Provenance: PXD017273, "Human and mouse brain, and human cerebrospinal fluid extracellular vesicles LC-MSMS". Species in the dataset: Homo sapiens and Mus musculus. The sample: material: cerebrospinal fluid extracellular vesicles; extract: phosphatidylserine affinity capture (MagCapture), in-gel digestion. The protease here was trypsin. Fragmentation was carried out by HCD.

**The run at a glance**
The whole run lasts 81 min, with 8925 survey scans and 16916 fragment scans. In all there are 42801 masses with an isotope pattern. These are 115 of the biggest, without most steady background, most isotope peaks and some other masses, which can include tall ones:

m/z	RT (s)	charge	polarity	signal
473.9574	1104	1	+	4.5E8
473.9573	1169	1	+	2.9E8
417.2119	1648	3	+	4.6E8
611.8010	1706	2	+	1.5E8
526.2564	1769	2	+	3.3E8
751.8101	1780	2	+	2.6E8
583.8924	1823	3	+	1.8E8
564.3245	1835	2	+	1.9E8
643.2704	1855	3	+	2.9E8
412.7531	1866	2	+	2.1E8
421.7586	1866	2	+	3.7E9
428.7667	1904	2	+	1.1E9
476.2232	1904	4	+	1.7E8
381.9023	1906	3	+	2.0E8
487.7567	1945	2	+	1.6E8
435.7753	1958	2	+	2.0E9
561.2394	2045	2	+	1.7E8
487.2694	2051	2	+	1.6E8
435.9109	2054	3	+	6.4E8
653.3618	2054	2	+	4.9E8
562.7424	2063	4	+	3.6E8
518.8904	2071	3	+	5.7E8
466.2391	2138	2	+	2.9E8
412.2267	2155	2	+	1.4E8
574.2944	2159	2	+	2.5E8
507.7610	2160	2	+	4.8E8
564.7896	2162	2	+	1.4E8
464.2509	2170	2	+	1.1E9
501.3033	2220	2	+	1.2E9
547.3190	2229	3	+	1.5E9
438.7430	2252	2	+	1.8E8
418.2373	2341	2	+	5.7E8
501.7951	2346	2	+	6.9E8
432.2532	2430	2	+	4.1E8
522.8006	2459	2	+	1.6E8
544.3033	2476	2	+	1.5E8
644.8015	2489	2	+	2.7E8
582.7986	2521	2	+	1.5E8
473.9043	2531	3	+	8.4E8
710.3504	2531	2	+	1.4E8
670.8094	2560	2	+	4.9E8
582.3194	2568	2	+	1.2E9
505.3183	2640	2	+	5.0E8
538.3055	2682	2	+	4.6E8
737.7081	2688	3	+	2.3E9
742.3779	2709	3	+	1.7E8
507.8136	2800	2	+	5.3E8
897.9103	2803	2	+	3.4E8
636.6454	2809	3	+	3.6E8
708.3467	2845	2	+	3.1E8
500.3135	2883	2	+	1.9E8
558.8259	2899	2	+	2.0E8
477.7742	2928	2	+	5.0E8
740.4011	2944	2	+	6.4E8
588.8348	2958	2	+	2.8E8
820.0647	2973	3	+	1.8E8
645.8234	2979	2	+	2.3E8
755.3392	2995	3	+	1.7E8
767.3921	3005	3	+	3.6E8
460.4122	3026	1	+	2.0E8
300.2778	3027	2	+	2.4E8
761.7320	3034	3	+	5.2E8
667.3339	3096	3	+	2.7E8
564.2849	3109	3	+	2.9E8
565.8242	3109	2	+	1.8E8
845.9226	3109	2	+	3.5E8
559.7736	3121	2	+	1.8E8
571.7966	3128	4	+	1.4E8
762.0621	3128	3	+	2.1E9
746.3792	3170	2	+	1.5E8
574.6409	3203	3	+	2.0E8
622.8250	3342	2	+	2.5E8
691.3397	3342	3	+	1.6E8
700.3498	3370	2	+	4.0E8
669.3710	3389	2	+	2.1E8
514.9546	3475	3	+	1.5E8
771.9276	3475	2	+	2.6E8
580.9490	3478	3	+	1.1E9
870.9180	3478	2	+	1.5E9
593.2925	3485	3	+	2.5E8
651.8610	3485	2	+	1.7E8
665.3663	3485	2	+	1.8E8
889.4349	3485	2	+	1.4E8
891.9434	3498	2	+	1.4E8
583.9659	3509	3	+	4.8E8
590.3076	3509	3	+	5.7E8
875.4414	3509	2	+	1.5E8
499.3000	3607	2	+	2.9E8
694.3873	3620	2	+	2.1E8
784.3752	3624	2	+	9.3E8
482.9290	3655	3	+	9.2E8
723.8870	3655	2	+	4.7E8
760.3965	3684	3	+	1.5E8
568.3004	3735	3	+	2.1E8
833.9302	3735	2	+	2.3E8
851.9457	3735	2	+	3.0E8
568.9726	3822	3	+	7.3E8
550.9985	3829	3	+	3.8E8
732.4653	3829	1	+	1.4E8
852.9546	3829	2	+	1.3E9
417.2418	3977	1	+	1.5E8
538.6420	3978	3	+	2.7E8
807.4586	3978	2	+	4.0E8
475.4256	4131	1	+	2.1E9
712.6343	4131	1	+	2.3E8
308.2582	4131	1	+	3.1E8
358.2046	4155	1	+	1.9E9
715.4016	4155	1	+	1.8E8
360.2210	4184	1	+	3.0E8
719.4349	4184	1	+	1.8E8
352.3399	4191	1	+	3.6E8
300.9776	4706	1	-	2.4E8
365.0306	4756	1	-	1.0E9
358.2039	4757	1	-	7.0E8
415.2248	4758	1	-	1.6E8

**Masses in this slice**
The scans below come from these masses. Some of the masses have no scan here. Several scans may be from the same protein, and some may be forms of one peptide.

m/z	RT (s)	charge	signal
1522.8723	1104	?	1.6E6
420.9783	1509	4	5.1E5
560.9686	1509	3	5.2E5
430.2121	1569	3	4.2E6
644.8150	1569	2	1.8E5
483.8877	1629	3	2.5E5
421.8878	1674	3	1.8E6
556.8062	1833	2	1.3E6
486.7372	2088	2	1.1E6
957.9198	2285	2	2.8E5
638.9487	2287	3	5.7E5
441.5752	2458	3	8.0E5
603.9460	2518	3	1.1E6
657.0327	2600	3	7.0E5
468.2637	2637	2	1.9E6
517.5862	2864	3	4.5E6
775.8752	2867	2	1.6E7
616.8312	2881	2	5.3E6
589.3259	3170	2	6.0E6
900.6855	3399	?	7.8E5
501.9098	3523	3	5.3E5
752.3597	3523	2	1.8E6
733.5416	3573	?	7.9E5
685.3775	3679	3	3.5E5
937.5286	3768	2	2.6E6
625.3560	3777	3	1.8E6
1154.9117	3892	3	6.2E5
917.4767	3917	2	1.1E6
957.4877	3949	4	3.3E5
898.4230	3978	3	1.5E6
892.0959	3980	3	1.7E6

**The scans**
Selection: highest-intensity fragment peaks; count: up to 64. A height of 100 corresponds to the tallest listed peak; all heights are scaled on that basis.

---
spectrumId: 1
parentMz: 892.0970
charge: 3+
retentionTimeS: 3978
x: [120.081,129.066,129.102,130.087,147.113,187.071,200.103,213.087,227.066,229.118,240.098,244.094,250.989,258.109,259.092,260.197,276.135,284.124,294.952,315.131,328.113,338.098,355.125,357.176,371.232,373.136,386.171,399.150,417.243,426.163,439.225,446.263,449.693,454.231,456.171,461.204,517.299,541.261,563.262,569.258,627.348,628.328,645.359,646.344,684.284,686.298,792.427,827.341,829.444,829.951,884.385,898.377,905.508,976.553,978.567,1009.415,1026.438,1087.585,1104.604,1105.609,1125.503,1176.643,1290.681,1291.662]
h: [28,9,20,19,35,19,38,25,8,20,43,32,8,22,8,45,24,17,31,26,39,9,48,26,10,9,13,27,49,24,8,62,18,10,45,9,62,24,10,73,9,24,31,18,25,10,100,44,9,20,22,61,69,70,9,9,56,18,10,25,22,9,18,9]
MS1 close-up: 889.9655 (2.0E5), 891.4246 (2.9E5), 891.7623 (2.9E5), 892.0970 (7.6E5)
Peak assignments:
147.11 → y1
260.20 → y2
446.26 → y4
517.30 → y5
645.36 → y6
792.43 → y7
905.51 → y8
976.55 → y9
1104.60 → y10
1290.68 → y12
213.09 → b2
328.11 → b3
129.10 → y1-H2O
130.09 → y1-NH3
371.23 → y3-H2O
627.35 → y6-H2O
628.33 → y6-NH3
1087.59 → y10-NH3
240.10 → internal-AGE-H2O
258.11 → internal-AGE
315.13 → internal-DAQ
386.17 → internal-DAQA
120.08 → imm F
What it could be:
1. DPDTAIDDAQ[Deamidated]VELDAQALFQAGELK [50%]
2. DPDTAIDDAQVELDAQALFQAGELK isolated at M+1 [30%]
3. DPDTAIDDAQVELDAQ[Deamidated]ALFQAGELK [10%]

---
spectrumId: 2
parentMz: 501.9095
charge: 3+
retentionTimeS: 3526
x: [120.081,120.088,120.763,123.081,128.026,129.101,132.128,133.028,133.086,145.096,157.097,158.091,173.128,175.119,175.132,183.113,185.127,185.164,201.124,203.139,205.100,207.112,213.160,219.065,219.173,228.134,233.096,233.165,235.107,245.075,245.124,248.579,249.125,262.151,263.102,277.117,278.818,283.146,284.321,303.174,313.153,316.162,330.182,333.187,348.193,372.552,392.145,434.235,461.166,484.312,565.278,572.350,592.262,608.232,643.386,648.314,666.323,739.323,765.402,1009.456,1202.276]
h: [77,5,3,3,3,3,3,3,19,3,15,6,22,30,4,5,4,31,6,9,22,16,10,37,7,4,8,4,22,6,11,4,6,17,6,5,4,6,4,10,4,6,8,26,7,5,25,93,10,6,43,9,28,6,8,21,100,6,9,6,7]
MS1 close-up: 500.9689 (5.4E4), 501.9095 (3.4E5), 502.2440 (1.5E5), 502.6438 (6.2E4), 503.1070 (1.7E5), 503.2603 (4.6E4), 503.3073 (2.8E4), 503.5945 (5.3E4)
Peak assignments:
175.12 → y1
262.15 → y2
333.19 → y3
434.24 → y4
565.28 → y5
283.15 → y5++
666.32 → y6
765.40 → y7
201.12 → b2
348.19 → b3
592.26 → b5
739.32 → b6
158.09 → y1-NH3
245.12 → y2-NH3
316.16 → y3-NH3
648.31 → y6-H2O
183.11 → b2-H2O
330.18 → b3-H2O
173.13 → a2
205.10 → internal-TM-CO
207.11 → internal-SF-CO
233.10 → internal-TM
235.11 → internal-SF
245.08 → internal-ED
249.13 → internal-FE-CO
263.10 → internal-DF
277.12 → internal-FE
392.15 → internal-FED
120.08 → imm F
What it could be:
1. LSFEDFVTMTASR [99%]

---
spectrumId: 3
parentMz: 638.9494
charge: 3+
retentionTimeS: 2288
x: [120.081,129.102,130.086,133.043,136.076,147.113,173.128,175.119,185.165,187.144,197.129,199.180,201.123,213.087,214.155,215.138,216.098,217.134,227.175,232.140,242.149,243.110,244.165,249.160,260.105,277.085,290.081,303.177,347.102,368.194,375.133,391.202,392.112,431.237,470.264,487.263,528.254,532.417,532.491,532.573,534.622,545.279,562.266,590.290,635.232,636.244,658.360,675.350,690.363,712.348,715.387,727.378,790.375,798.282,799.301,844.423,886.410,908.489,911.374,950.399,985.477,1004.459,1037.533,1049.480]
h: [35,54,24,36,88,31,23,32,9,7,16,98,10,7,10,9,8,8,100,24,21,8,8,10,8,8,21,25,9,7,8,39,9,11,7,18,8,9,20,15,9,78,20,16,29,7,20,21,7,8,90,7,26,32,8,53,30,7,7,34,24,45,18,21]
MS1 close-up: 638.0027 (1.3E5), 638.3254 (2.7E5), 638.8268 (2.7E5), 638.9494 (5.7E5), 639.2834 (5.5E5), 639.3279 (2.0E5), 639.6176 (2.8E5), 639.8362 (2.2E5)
Peak assignments:
175.12 → y1
232.14 → y2
303.18 → y3
431.24 → y4
545.28 → y5
658.36 → y6
715.39 → y7
844.42 → y8
1004.46 → y9
277.09 → b2
392.11 → b3
635.23 → b6
911.37 → b8
528.25 → y5-NH3
213.09 → b2-CH4SO
347.10 → internal-C[Carbamidomethyl]EG
133.04 → imm C(cam)
136.08 → imm Y
What it could be:
1. M[Oxidation]EDSGVYLC[Carbamidomethyl]EGINQAGR [99%]
Probably co-isolated: LLVC[Carbamidomethyl]DLGNPM[Oxidation]K, charge 2, m/z 638.33; its peaks: y1 147.11, b2 227.18, y3 391.20, y5 562.27, y6 675.35, y7 790.38, y8 950.40, y9 1049.48

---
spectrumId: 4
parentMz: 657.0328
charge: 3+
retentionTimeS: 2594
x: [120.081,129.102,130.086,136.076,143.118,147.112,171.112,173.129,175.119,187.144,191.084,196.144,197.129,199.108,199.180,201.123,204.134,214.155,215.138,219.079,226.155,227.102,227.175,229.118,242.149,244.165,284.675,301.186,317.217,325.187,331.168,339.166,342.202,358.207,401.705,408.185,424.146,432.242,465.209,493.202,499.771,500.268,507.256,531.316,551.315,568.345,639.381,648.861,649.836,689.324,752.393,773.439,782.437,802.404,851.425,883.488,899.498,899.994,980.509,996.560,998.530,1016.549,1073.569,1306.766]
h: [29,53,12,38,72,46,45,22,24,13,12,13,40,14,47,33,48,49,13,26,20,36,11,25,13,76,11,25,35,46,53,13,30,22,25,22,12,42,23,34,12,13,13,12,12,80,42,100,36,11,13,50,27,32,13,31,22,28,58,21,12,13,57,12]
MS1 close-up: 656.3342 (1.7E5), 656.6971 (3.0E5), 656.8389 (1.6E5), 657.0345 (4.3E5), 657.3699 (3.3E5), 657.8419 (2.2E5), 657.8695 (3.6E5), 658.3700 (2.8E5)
Peak assignments:
147.11 → y1
204.13 → y2
317.22 → y3
432.24 → y4
531.32 → y5
773.44 → y7
1016.55 → y10
1073.57 → y11
899.99 → y18++
171.11 → b2
242.15 → b3
883.49 → b18++
129.10 → y1-H2O
130.09 → y1-NH3
499.77 → y10-H2O++
500.27 → y10-NH3++
648.86 → y13-H2O++
143.12 → a2
214.16 → a3
342.20 → internal-VEL
What it could be:
1. VAAADVKQLGGSVELVDIGK [90%]

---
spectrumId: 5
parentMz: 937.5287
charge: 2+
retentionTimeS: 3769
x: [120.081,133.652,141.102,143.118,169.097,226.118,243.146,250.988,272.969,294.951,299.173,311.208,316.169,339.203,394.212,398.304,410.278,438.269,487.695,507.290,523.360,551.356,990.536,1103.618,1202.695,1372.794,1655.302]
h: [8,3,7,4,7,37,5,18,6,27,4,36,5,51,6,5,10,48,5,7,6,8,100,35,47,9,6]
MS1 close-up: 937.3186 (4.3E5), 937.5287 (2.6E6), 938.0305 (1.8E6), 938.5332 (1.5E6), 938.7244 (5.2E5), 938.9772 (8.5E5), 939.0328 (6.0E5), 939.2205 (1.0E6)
Peak assignments:
990.54 → y9
1103.62 → y10
1202.70 → y11
1372.79 → y13
316.17 → b3-H2O
226.12 → internal-PAG
339.20 → internal-PAGI
438.27 → internal-PAGIV
551.36 → internal-PAGIVI
120.08 → imm F
What it could be:
1. FSVPAGIVIPSFQALTAR [60%]
2. other [40%]

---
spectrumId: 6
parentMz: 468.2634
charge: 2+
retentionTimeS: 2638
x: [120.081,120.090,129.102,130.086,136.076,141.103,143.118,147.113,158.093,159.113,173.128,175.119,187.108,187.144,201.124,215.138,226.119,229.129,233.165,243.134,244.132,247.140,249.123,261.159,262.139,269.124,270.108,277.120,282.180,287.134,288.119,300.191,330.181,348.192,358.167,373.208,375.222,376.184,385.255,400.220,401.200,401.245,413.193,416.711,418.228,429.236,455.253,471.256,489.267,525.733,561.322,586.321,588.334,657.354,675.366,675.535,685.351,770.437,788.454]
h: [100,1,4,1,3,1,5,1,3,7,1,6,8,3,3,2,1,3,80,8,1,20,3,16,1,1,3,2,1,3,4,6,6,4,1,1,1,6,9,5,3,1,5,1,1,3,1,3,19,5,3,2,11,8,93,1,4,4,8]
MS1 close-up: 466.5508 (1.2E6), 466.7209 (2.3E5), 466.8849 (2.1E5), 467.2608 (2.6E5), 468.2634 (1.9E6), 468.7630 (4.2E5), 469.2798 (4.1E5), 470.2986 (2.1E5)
Peak assignments:
147.11 → y1
788.45 → y7
261.16 → b2
675.37 → b6
129.10 → y1-H2O
130.09 → y1-NH3
244.13 → y2-NH3
770.44 → y7-H2O
657.35 → b6-H2O
233.17 → a2
173.13 → internal-SL-CO
201.12 → internal-SL
120.08 → imm F
What it could be:
1. FIVDSLNK [40%]
2. FLVDSINK [40%]
3. other [20%]

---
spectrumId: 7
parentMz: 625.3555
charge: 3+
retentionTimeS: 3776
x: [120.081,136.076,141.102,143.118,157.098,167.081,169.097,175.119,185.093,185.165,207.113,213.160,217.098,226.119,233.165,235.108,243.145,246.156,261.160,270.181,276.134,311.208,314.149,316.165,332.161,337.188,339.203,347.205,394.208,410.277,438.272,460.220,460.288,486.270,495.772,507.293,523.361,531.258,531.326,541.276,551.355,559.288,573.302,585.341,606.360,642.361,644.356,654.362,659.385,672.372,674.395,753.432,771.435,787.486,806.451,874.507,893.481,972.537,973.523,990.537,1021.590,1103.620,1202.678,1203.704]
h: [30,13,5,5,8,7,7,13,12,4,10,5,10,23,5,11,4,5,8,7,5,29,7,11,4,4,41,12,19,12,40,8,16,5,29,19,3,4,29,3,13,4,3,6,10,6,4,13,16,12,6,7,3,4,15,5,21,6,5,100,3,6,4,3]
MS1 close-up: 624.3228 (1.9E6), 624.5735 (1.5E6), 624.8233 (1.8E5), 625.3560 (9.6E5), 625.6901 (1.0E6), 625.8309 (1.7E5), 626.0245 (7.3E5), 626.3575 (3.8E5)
Peak assignments:
175.12 → y1
246.16 → y2
347.21 → y3
460.29 → y4
531.33 → y5
659.39 → y6
806.45 → y7
893.48 → y8
990.54 → y9
495.77 → y9++
1103.62 → y10
1202.68 → y11
235.11 → b2
559.29 → b6
672.37 → b7
771.44 → b8
642.36 → y6-NH3
217.10 → b2-H2O
316.17 → b3-H2O
541.28 → b6-H2O
654.36 → b7-H2O
753.43 → b8-H2O
207.11 → a2
141.10 → internal-PA-CO
157.10 → internal-PS-CO
167.08 → internal-PS-H2O
169.10 → internal-PA
185.09 → internal-PS
185.17 → internal-IV-CO
213.16 → internal-IV
226.12 → internal-PAG
270.18 → internal-GIV
276.13 → internal-FQ
314.15 → internal-PSF-H2O
332.16 → internal-PSF
339.20 → internal-PAGI
438.27 → internal-PAGIV
460.22 → internal-PSFQ
531.26 → internal-PSFQA
551.36 → internal-PAGIVI
120.08 → imm F
What it could be:
1. FSVPAGIVIPSFQALTAR [99%]

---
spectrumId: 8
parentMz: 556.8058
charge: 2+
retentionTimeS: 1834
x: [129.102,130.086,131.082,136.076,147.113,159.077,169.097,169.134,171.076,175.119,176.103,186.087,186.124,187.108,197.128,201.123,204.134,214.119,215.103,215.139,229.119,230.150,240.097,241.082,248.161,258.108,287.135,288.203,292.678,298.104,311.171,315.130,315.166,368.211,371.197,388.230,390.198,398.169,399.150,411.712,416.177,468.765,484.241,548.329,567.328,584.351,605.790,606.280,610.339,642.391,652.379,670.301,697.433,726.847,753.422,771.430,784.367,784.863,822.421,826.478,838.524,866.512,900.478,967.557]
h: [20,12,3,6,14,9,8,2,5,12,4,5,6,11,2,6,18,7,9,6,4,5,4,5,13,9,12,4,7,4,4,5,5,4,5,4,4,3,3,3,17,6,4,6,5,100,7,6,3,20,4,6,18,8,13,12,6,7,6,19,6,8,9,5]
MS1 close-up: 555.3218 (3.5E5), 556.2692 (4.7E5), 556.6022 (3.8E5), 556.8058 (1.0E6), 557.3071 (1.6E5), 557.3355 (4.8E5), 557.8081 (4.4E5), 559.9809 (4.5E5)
Peak assignments:
175.12 → y1
388.23 → y3
584.35 → y5
292.68 → y5++
697.43 → y6
826.48 → y7
159.08 → b2
287.14 → b3
416.18 → b4
567.33 → y5-NH3
468.77 → y8-H2O++
398.17 → b4-H2O
399.15 → b4-NH3
131.08 → a2
311.17 → internal-PVN
315.13 → internal-GQE
What it could be:
1. TGQEIPVNVR [99%]

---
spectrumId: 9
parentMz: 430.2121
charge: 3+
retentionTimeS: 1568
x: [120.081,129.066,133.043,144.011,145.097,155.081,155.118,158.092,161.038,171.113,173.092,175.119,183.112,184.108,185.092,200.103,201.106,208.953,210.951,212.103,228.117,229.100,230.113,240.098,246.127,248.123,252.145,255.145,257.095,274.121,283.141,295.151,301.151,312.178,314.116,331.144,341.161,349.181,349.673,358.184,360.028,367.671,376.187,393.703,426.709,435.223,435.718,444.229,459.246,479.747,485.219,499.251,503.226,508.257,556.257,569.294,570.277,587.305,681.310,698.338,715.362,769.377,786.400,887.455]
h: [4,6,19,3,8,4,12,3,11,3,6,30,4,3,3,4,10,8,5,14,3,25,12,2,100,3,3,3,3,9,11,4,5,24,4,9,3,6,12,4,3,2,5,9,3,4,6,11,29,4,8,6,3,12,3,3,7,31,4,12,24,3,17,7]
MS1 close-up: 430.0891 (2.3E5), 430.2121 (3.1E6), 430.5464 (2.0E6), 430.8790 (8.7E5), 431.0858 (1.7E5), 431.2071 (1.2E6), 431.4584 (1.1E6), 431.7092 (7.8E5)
Peak assignments:
175.12 → y1
312.18 → y2
459.25 → y3
587.31 → y4
715.36 → y5
358.18 → y5++
786.40 → y6
393.70 → y6++
887.46 → y7
444.23 → y7++
479.75 → y8++
508.26 → y9++
274.12 → b2
331.14 → b3
503.23 → b5
158.09 → y1-NH3
295.15 → y2-NH3
569.29 → y4-H2O
570.28 → y4-NH3
698.34 → y5-NH3
349.67 → y5-NH3++
769.38 → y6-NH3
435.22 → y7-H2O++
435.72 → y7-NH3++
499.25 → y9-H2O++
485.22 → b5-H2O
556.26 → b6-H2O
133.04 → a1
246.13 → a2
129.07 → internal-GA
145.10 → internal-AT-CO
155.08 → internal-AT-H2O
171.11 → internal-LG
173.09 → internal-AT
200.10 → internal-AQ
212.10 → internal-GAT-H2O
230.11 → internal-GAT
283.14 → internal-TAQ-H2O
301.15 → internal-TAQ
120.08 → imm F
What it could be:
1. C[Carbamidomethyl]LGATAQQFHR [99%]

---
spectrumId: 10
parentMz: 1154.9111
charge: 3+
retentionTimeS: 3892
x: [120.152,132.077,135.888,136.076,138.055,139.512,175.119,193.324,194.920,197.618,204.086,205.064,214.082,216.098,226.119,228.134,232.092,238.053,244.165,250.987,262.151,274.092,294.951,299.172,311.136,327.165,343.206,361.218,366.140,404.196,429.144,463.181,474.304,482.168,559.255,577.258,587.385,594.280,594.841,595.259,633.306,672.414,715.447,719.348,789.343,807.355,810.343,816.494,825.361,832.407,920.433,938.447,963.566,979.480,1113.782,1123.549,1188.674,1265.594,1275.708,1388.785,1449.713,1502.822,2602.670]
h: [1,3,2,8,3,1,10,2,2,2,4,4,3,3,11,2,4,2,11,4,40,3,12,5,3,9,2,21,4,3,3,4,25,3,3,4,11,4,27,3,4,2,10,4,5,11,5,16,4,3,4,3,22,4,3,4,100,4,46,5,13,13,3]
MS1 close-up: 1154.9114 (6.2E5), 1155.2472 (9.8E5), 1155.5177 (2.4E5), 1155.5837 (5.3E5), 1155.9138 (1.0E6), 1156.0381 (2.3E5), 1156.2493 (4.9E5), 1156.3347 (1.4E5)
Peak assignments:
175.12 → y1
262.15 → y2
361.22 → y3
474.30 → y4
587.39 → y5
715.45 → y6
816.49 → y7
963.57 → y8
1188.67 → y10
594.84 → y10++
1275.71 → y11
1388.79 → y12
1502.82 → y13
232.09 → b3
825.36 → b8
938.45 → b9
1265.59 → b12
343.21 → y3-H2O
214.08 → b3-H2O
327.17 → b4-H2O
577.26 → b6-H2O
807.36 → b8-H2O
920.43 → b9-H2O
205.06 → internal-M[Oxidation]G
216.10 → internal-SQ
226.12 → internal-PQ
228.13 → internal-NL
482.17 → internal-M[Oxidation]GYN
136.08 → imm Y
What it could be:
1. SGSISYTELQQALSQM[Oxidation]GYNLSPQFTQLLVSR [99%]

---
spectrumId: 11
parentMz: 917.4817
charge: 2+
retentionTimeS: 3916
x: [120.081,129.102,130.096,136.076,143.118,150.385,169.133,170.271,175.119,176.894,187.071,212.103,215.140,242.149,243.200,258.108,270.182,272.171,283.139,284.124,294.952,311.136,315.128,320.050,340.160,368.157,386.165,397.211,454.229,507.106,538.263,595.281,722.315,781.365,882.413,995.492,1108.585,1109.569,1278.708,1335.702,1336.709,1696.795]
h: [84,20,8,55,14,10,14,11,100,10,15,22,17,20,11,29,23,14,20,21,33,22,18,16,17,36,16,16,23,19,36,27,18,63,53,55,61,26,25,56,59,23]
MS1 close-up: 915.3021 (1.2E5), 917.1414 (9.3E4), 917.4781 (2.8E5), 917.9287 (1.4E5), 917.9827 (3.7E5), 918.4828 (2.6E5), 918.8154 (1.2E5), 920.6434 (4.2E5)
Peak assignments:
175.12 → y1
538.26 → y4
781.37 → y6
882.41 → y7
995.49 → y8
1108.59 → y9
1335.70 → y12
187.07 → b2
258.11 → b3
386.17 → b5
311.14 → b4-H2O
368.16 → b5-H2O
595.28 → b8-H2O
215.14 → internal-LT
242.15 → internal-AGL
120.08 → imm F
1336.71 → y12 isotope
What it could be:
1. EGAAGLGGLLLTGWTFDR [99%]

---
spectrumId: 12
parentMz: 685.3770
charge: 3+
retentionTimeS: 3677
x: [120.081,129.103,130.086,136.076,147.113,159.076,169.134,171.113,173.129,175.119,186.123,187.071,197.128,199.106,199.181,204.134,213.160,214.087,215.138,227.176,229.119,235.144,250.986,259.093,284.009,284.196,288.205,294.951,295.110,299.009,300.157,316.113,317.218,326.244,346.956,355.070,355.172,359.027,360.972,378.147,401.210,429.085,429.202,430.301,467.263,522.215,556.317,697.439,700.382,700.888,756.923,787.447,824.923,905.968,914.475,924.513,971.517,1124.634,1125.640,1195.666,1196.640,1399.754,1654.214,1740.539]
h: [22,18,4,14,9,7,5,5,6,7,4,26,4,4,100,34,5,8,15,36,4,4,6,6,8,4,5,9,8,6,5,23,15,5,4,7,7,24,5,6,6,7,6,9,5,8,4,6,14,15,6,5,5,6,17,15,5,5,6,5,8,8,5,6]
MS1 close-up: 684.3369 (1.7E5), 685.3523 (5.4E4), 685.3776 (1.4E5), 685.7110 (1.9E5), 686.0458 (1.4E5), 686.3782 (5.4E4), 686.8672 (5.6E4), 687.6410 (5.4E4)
Peak assignments:
147.11 → y1
204.13 → y2
317.22 → y3
430.30 → y4
787.45 → y7
924.51 → y8
1124.63 → y10
1195.67 → y11
1399.75 → y13
700.38 → y13++
756.92 → y14++
914.48 → y17++
227.18 → b2
284.20 → b3
129.10 → y1-H2O
130.09 → y1-NH3
186.12 → y2-H2O
905.97 → y17-NH3++
199.18 → a2
159.08 → internal-AS
171.11 → internal-LG
187.07 → internal-GE
229.12 → internal-DL
259.09 → internal-EE
300.16 → internal-LGE
316.11 → internal-GEE
120.08 → imm F
700.89 → y13++ isotope
1125.64 → y10 isotope
What it could be:
1. ILGEELGFASLHDLQ[Deamidated]LLGK [95%]

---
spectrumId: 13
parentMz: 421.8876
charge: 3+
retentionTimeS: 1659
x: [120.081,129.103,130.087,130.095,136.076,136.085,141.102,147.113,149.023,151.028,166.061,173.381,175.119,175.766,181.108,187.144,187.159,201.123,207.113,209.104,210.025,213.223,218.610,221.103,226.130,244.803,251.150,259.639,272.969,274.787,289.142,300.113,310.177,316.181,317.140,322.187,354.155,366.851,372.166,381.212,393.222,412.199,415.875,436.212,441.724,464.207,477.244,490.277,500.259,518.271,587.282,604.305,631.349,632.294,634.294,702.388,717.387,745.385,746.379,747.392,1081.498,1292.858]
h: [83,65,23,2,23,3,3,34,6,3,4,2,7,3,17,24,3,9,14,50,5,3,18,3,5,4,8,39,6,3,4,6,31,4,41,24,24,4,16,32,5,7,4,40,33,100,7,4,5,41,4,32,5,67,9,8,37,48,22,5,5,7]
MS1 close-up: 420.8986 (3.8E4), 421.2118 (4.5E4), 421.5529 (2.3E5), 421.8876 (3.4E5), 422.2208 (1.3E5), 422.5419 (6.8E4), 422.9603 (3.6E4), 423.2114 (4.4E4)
Peak assignments:
147.11 → y1
310.18 → y2
381.21 → y3
518.27 → y4
259.64 → y4++
631.35 → y5
316.18 → y5++
702.39 → y6
317.14 → b2
464.21 → b3
632.29 → b5
745.39 → b6
441.72 → b7++
477.24 → b8++
129.10 → y1-H2O
130.09 → y1-NH3
500.26 → y4-H2O
300.11 → b2-NH3
289.14 → a2
436.21 → a3
604.31 → a5
717.39 → a6
415.88 → p-NH3+++
181.11 → internal-HA-CO
209.10 → internal-HA
251.15 → internal-IH
322.19 → internal-AIH
372.17 → internal-HAY
393.22 → internal-AIHA
490.28 → internal-PAIHA
120.08 → imm F
136.08 → imm Y
What it could be:
1. RC[Carbamidomethyl]FPAIHAYK isolated at M+1 [90%]

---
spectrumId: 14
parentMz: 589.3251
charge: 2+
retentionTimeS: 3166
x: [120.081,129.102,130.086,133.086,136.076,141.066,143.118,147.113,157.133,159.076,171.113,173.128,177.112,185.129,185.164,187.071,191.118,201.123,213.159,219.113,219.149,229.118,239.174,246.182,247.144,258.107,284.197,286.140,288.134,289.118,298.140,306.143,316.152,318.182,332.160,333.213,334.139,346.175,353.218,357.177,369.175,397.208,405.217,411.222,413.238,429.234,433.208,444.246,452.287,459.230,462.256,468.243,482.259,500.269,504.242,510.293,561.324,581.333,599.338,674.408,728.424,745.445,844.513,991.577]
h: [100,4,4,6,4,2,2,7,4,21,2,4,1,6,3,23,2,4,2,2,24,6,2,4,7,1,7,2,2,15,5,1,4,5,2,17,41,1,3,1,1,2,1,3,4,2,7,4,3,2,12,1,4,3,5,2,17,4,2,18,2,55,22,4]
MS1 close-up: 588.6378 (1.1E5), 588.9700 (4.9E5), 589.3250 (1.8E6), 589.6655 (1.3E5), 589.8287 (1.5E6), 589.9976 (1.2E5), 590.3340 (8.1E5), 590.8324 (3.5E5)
Peak assignments:
561.32 → y4
674.41 → y5
745.45 → y6
171.11 → b2
318.18 → b3
433.21 → b4
504.24 → b5
728.42 → y6-NH3
143.12 → a2
334.14 → internal-FDA
120.08 → imm F
What it could be:
1. IGFDAIMRVR [75%]
2. other [25%]

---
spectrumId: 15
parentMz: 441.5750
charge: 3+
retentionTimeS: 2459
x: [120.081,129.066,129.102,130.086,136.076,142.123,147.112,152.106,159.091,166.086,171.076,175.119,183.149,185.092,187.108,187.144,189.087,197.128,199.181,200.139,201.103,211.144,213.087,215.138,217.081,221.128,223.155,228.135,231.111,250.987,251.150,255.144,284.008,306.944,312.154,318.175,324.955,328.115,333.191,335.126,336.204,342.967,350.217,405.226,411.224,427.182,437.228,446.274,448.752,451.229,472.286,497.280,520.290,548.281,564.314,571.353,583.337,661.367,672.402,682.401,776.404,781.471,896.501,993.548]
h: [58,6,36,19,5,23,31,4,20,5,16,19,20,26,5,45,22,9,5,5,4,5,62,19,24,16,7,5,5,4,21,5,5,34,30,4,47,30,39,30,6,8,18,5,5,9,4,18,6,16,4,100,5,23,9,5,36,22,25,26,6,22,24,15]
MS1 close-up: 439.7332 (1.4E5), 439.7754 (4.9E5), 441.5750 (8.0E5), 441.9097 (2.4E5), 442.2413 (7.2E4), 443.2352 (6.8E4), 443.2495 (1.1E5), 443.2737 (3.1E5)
Peak assignments:
147.11 → y1
333.19 → y2
446.27 → y3
583.34 → y4
682.40 → y5
781.47 → y6
896.50 → y7
448.75 → y7++
993.55 → y8
497.28 → y8++
215.14 → b2
129.10 → y1-H2O
130.09 → y1-NH3
197.13 → b2-H2O
312.15 → b3-H2O
187.14 → a2
328.12 → internal-DPD
336.20 → internal-VVH
350.22 → internal-VHI
411.22 → internal-PDVV
427.18 → internal-DPDV
437.23 → internal-HIW
451.23 → internal-DVVH
548.28 → internal-PDVVH
661.37 → internal-PDVVHI
159.09 → imm W
What it could be:
1. ITDPDVVHIWK [99%]

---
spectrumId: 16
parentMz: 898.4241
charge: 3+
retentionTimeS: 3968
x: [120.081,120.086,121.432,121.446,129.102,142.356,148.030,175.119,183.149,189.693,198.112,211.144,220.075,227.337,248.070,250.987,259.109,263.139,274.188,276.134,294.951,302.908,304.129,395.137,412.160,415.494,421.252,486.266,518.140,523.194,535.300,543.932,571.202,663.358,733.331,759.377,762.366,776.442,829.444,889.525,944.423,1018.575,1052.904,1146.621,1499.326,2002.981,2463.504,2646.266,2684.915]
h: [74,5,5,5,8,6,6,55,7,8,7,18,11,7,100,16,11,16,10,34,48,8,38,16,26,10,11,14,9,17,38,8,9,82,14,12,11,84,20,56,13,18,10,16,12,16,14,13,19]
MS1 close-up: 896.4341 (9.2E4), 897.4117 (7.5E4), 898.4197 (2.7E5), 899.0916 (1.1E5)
Peak assignments:
175.12 → y1
274.19 → y2
421.25 → y3
535.30 → y4
663.36 → y5
776.44 → y6
889.53 → y7
1018.58 → y8
1146.62 → y9
248.07 → b2
395.14 → b3
523.19 → b4
733.33 → b6
220.08 → a2
183.15 → internal-PL-CO
211.14 → internal-PL
276.13 → internal-FQ
120.08 → imm F
What it could be:
1. SC[Carbamidomethyl]FQPLFQFEDM[Oxidation]QEIIQNFVR isolated at M+1 [99%]

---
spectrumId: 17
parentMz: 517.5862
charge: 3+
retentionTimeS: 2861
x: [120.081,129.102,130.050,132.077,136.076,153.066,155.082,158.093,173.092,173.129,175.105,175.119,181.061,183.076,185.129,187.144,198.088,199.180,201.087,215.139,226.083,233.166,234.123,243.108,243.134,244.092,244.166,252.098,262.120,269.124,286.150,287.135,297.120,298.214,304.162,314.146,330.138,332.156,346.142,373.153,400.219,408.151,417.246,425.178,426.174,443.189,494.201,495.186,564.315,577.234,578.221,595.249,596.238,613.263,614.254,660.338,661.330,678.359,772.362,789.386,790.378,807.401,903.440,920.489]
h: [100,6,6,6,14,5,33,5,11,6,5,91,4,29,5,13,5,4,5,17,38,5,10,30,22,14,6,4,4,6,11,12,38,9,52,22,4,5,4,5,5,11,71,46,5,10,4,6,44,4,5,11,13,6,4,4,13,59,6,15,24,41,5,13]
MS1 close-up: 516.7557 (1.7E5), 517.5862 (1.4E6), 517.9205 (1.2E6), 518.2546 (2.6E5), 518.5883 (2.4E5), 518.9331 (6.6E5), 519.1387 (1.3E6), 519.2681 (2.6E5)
Peak assignments:
175.12 → y1
304.16 → y2
417.25 → y3
564.32 → y4
678.36 → y5
807.40 → y6
920.49 → y7
201.09 → b2
443.19 → b4
158.09 → y1-NH3
286.15 → y2-H2O
400.22 → y3-NH3
661.33 → y5-NH3
789.39 → y6-H2O
790.38 → y6-NH3
183.08 → b2-H2O
297.12 → b3-H2O
425.18 → b4-H2O
613.26 → b6-H2O
173.09 → a2
287.14 → a3
187.14 → internal-TL-CO
215.14 → internal-TL
226.08 → internal-EN-H2O
234.12 → internal-NF-CO
243.11 → internal-NQ
243.13 → internal-LE
244.09 → internal-EN
262.12 → internal-NF
314.15 → internal-ANQ
120.08 → imm F
What it could be:
1. EANQSTLENFLER [99%]

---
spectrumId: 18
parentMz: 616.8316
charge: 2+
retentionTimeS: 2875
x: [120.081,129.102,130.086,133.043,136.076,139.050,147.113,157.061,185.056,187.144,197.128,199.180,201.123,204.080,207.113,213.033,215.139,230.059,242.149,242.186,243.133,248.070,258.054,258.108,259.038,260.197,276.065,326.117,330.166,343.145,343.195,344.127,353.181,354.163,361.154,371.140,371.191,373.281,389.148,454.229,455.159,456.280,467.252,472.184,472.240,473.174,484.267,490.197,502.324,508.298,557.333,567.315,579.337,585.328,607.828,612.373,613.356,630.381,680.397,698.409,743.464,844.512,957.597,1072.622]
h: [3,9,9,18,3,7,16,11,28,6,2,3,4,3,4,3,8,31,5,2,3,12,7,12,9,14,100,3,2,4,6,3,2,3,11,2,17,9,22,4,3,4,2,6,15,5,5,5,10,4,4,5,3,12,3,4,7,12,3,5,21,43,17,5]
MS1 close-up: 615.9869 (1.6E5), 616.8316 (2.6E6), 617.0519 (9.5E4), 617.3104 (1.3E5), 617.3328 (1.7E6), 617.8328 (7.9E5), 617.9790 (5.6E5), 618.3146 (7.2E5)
Peak assignments:
147.11 → y1
260.20 → y2
373.28 → y3
502.32 → y4
630.38 → y5
743.46 → y6
844.51 → y7
957.60 → y8
1072.62 → y9
276.07 → b2
389.15 → b3
490.20 → b4
129.10 → y1-H2O
130.09 → y1-NH3
242.19 → y2-H2O
612.37 → y5-H2O
613.36 → y5-NH3
258.05 → b2-H2O
371.14 → b3-H2O
472.18 → b4-H2O
133.04 → a1
248.07 → a2
361.15 → a3
607.83 → p-H2O++
187.14 → internal-IT-CO
197.13 → internal-IT-H2O
215.14 → internal-IT
242.15 → internal-LQ
243.13 → internal-EI
258.11 → internal-QE
330.17 → internal-DIT
343.20 → internal-TLQ
353.18 → internal-LQE-H2O
371.19 → internal-LQE
456.28 → internal-ITLQ
472.24 → internal-TLQE
What it could be:
1. C[Carbamidomethyl]DITLQEIIK [99%]

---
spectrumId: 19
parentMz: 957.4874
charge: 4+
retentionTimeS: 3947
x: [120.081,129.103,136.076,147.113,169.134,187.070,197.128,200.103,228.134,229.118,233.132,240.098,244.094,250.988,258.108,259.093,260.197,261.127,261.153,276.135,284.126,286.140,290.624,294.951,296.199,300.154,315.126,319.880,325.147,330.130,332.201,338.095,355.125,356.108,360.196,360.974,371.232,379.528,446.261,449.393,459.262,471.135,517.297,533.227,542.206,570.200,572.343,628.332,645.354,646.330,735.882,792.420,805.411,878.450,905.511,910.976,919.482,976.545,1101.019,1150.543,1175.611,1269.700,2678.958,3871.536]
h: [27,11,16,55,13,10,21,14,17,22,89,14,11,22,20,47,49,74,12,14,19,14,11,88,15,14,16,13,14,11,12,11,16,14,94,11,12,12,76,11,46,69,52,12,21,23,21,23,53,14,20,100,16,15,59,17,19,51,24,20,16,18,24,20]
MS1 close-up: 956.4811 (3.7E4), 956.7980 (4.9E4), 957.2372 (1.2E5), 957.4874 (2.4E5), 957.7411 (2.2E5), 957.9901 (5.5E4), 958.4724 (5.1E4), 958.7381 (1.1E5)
Peak assignments:
147.11 → y1
260.20 → y2
446.26 → y4
517.30 → y5
645.35 → y6
792.42 → y7
905.51 → y8
976.55 → y9
261.13 → b2
360.20 → b3
459.26 → b4
572.34 → b5
1269.70 → b11
129.10 → y1-H2O
371.23 → y3-H2O
628.33 → y6-NH3
197.13 → b2-CH4SO
296.20 → b3-CH4SO
233.13 → a2
332.20 → a3
187.07 → internal-DA
200.10 → internal-QA
228.13 → internal-QV
229.12 → internal-ID
240.10 → internal-AGE-H2O
258.11 → internal-AGE
276.14 → internal-FQ
300.15 → internal-AID
120.08 → imm F
What it could be:
1. M[Oxidation]LVVLLQANRDPDTAIDDAQVELDAQALFQAGELK [90%]

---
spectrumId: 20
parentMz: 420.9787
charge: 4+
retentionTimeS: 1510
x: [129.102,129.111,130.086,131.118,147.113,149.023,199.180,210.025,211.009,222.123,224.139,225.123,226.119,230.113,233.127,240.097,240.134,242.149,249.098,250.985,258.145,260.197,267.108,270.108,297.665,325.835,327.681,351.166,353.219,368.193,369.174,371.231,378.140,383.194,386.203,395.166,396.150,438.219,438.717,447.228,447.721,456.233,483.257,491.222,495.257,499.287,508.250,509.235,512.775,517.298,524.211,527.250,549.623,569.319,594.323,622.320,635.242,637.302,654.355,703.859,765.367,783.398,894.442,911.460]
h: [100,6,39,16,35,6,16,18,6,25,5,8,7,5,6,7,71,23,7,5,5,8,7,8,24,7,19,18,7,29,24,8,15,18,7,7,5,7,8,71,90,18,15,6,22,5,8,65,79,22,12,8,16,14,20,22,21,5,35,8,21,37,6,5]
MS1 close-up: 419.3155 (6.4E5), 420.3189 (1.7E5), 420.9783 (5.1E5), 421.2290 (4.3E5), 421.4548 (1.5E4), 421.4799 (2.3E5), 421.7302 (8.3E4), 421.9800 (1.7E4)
Peak assignments:
147.11 → y1
260.20 → y2
517.30 → y4
654.36 → y5
327.68 → y5++
783.40 → y6
911.46 → y7
456.23 → y7++
512.78 → y8++
569.32 → y9++
258.15 → b2
129.10 → y1-H2O
130.09 → y1-NH3
371.23 → y3-NH3
499.29 → y4-H2O
383.19 → y6-H2O++
447.23 → y7-H2O++
447.72 → y7-NH3++
240.13 → b2-H2O
369.17 → b3-H2O
242.15 → internal-LQ
249.10 → internal-EH-H2O
267.11 → internal-EH
378.14 → internal-EHE-H2O
395.17 → internal-QEH
396.15 → internal-EHE
508.25 → internal-LQEH
524.21 → internal-QEHE
What it could be:
1. EKERILQEHEQIK isolated at M+1 [90%]

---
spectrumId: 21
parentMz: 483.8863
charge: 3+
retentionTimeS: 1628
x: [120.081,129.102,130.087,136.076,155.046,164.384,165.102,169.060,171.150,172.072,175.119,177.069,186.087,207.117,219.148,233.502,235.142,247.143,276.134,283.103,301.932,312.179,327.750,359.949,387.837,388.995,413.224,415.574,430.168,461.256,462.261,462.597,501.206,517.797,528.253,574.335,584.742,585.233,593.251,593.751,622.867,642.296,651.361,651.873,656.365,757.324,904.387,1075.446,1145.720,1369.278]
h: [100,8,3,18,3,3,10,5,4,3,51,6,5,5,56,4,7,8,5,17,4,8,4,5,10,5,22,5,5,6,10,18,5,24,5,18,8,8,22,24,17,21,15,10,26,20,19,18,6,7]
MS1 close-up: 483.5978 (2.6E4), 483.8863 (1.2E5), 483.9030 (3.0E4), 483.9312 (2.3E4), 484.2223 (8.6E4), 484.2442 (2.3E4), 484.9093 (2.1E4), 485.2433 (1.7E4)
Peak assignments:
175.12 → y1
312.18 → y2
413.22 → y3
207.12 → y3++
528.25 → y4
642.30 → y5
757.32 → y6
904.39 → y7
1075.45 → y9
247.14 → b2
501.21 → y8-NH3++
593.25 → y10-H2O++
593.75 → y10-NH3++
219.15 → a2
172.07 → internal-GN
186.09 → internal-QG
276.13 → internal-FQ
120.08 → imm F
What it could be:
1. VFQGNFDNDTHR [99%]

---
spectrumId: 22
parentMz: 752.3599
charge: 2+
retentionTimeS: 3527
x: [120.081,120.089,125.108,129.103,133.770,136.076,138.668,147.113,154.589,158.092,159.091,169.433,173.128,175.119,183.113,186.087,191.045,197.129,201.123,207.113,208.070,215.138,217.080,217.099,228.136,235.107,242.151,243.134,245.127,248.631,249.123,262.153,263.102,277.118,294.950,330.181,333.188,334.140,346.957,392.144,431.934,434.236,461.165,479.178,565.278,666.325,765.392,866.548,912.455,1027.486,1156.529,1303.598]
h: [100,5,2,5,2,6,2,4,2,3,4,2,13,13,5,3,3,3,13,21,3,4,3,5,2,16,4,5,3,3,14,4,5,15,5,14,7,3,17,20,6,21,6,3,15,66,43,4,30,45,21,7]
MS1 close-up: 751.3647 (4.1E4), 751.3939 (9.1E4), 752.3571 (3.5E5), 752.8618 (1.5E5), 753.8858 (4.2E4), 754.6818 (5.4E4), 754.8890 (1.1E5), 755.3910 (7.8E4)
The same neutral mass as scan 2, at another charge and at about the same time. Shared peaks include that scan's b2, y1, y2, y3, y4, y5, y6 and y7.
Peak assignments:
175.12 → y1
262.15 → y2
333.19 → y3
434.24 → y4
565.28 → y5
666.33 → y6
765.39 → y7
912.46 → y8
1027.49 → y9
1156.53 → y10
1303.60 → y11
201.12 → b2
158.09 → y1-NH3
245.13 → y2-NH3
183.11 → b2-H2O
330.18 → b3-H2O
173.13 → a2
207.11 → internal-SF-CO
217.10 → internal-SF-H2O
235.11 → internal-SF
249.12 → internal-FE-CO
263.10 → internal-DF
277.12 → internal-FE
334.14 → internal-TMT
392.14 → internal-FED
479.18 → internal-SFED
120.08 → imm F
What it could be:
1. LSFEDFVTMTASR [99%]

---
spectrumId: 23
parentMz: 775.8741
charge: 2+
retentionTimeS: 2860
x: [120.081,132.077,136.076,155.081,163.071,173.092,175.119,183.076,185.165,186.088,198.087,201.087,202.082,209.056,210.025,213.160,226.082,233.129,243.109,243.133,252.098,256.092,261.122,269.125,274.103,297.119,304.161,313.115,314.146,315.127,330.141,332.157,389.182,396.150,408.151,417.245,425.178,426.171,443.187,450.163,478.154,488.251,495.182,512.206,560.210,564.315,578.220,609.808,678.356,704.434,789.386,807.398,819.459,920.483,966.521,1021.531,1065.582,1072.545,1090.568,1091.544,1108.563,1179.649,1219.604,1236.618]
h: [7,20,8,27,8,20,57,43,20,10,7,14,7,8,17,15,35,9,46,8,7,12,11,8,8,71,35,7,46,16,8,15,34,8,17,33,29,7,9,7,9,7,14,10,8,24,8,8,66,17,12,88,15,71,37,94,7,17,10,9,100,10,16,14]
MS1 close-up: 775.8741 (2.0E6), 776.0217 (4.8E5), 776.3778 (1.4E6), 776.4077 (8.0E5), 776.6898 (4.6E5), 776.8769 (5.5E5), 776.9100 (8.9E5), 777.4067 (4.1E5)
Same neutral mass as scan 17, in a different charge state and at about the same time. Recurring here: that scan's b4, y1, y2, y3, y4, y5, y6 and y7.
Peak assignments:
175.12 → y1
304.16 → y2
417.25 → y3
564.32 → y4
678.36 → y5
807.40 → y6
920.48 → y7
1021.53 → y8
1108.56 → y9
1236.62 → y10
201.09 → b2
315.13 → b3
443.19 → b4
789.39 → y6-H2O
1091.54 → y9-NH3
1219.60 → y10-NH3
609.81 → y10-H2O++
183.08 → b2-H2O
297.12 → b3-H2O
425.18 → b4-H2O
512.21 → b5-H2O
173.09 → a2
186.09 → internal-AN
243.11 → internal-NQ
243.13 → internal-LE
314.15 → internal-ANQ
330.14 → internal-NQS
120.08 → imm F
What it could be:
1. EANQSTLENFLER [99%]

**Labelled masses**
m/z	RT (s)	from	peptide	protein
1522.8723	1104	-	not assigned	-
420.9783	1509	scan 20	EKERILQEHEQIK isolated at M+1	EIF3A
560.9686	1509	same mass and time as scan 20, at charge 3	EKERILQEHEQIK isolated at M+1	EIF3A
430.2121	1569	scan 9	C[Carbamidomethyl]LGATAQQFHR	IL4
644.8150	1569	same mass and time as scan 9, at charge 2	C[Carbamidomethyl]LGATAQQFHR	IL4
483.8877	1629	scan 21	VFQGNFDNDTHR	EDIL3
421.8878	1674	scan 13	RC[Carbamidomethyl]FPAIHAYK isolated at M+1	SLC44A2
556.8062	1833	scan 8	TGQEIPVNVR	CNDP2
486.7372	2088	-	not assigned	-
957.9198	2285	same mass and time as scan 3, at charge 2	M[Oxidation]EDSGVYLC[Carbamidomethyl]EGINQAGR	VCAM1
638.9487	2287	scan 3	M[Oxidation]EDSGVYLC[Carbamidomethyl]EGINQAGR	VCAM1
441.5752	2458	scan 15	ITDPDVVHIWK	PLXNC1
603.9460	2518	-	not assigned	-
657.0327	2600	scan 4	VAAADVKQLGGSVELVDIGK	CNDP2
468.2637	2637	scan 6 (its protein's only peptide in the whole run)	FIVDSLNK (only a guess)	MYO1E (or a close relative), if the peptide is right (rests on one peptide)
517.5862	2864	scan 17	EANQSTLENFLER	IL4
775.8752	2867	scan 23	EANQSTLENFLER	IL4
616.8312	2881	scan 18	C[Carbamidomethyl]DITLQEIIK	IL4
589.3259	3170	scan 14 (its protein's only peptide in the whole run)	IGFDAIMRVR (uncertain)	SEC24D, if the peptide is right (rests on one peptide)
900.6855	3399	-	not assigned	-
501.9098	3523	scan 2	LSFEDFVTMTASR	PEF1
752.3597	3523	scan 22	LSFEDFVTMTASR	PEF1
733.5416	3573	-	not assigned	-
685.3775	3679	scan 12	ILGEELGFASLHDLQ[Deamidated]LLGK	APOB
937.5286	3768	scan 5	FSVPAGIVIPSFQALTAR (uncertain)	APOB, if the peptide is right
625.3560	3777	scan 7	FSVPAGIVIPSFQALTAR	APOB
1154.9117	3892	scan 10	SGSISYTELQQALSQM[Oxidation]GYNLSPQFTQLLVSR	PEF1
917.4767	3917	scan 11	EGAAGLGGLLLTGWTFDR	PLXNC1
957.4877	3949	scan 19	M[Oxidation]LVVLLQANRDPDTAIDDAQVELDAQALFQAGELK	Anxa5
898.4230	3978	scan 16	SC[Carbamidomethyl]FQPLFQFEDM[Oxidation]QEIIQNFVR isolated at M+1	NDRG2
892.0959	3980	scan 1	DPDTAIDDAQ[Deamidated]VELDAQALFQAGELK (modification uncertain)	Anxa5

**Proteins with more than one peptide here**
- Scans 1 and 19: 2 peptides of Annexin A5 (Anxa5, P48036, Mus musculus). These scans cover residues 150-184 of its 319 residues.
- Scans 2, 10 and 22: 2 peptides of Peflin (PEF1, Q9UBV8). These scans cover residues 198-228 and 270-282 of its 284 residues.
- Scans 4 and 8: 2 peptides of Cytosolic non-specific dipeptidase (CNDP2, Q96KP4). These scans cover residues 47-66 and 150-159 of its 475 residues.
- Scans 7 and 12: 2 peptides of Apolipoprotein B-100 (APOB, P04114). These scans cover residues 779-797 and 3869-3886 of its 4563 residues. Scan 5 may belong here too.
- Scans 9, 17, 18 and 23: 3 peptides of Interleukin-4 (IL4, P05112). These scans cover residues 27-36, 89-99 and 127-139 of its 153 residues.
- Scans 11 and 15: 2 peptides of Plexin-C1 (PLXNC1, O60486). These scans cover residues 114-131 and 1400-1410 of its 1568 residues.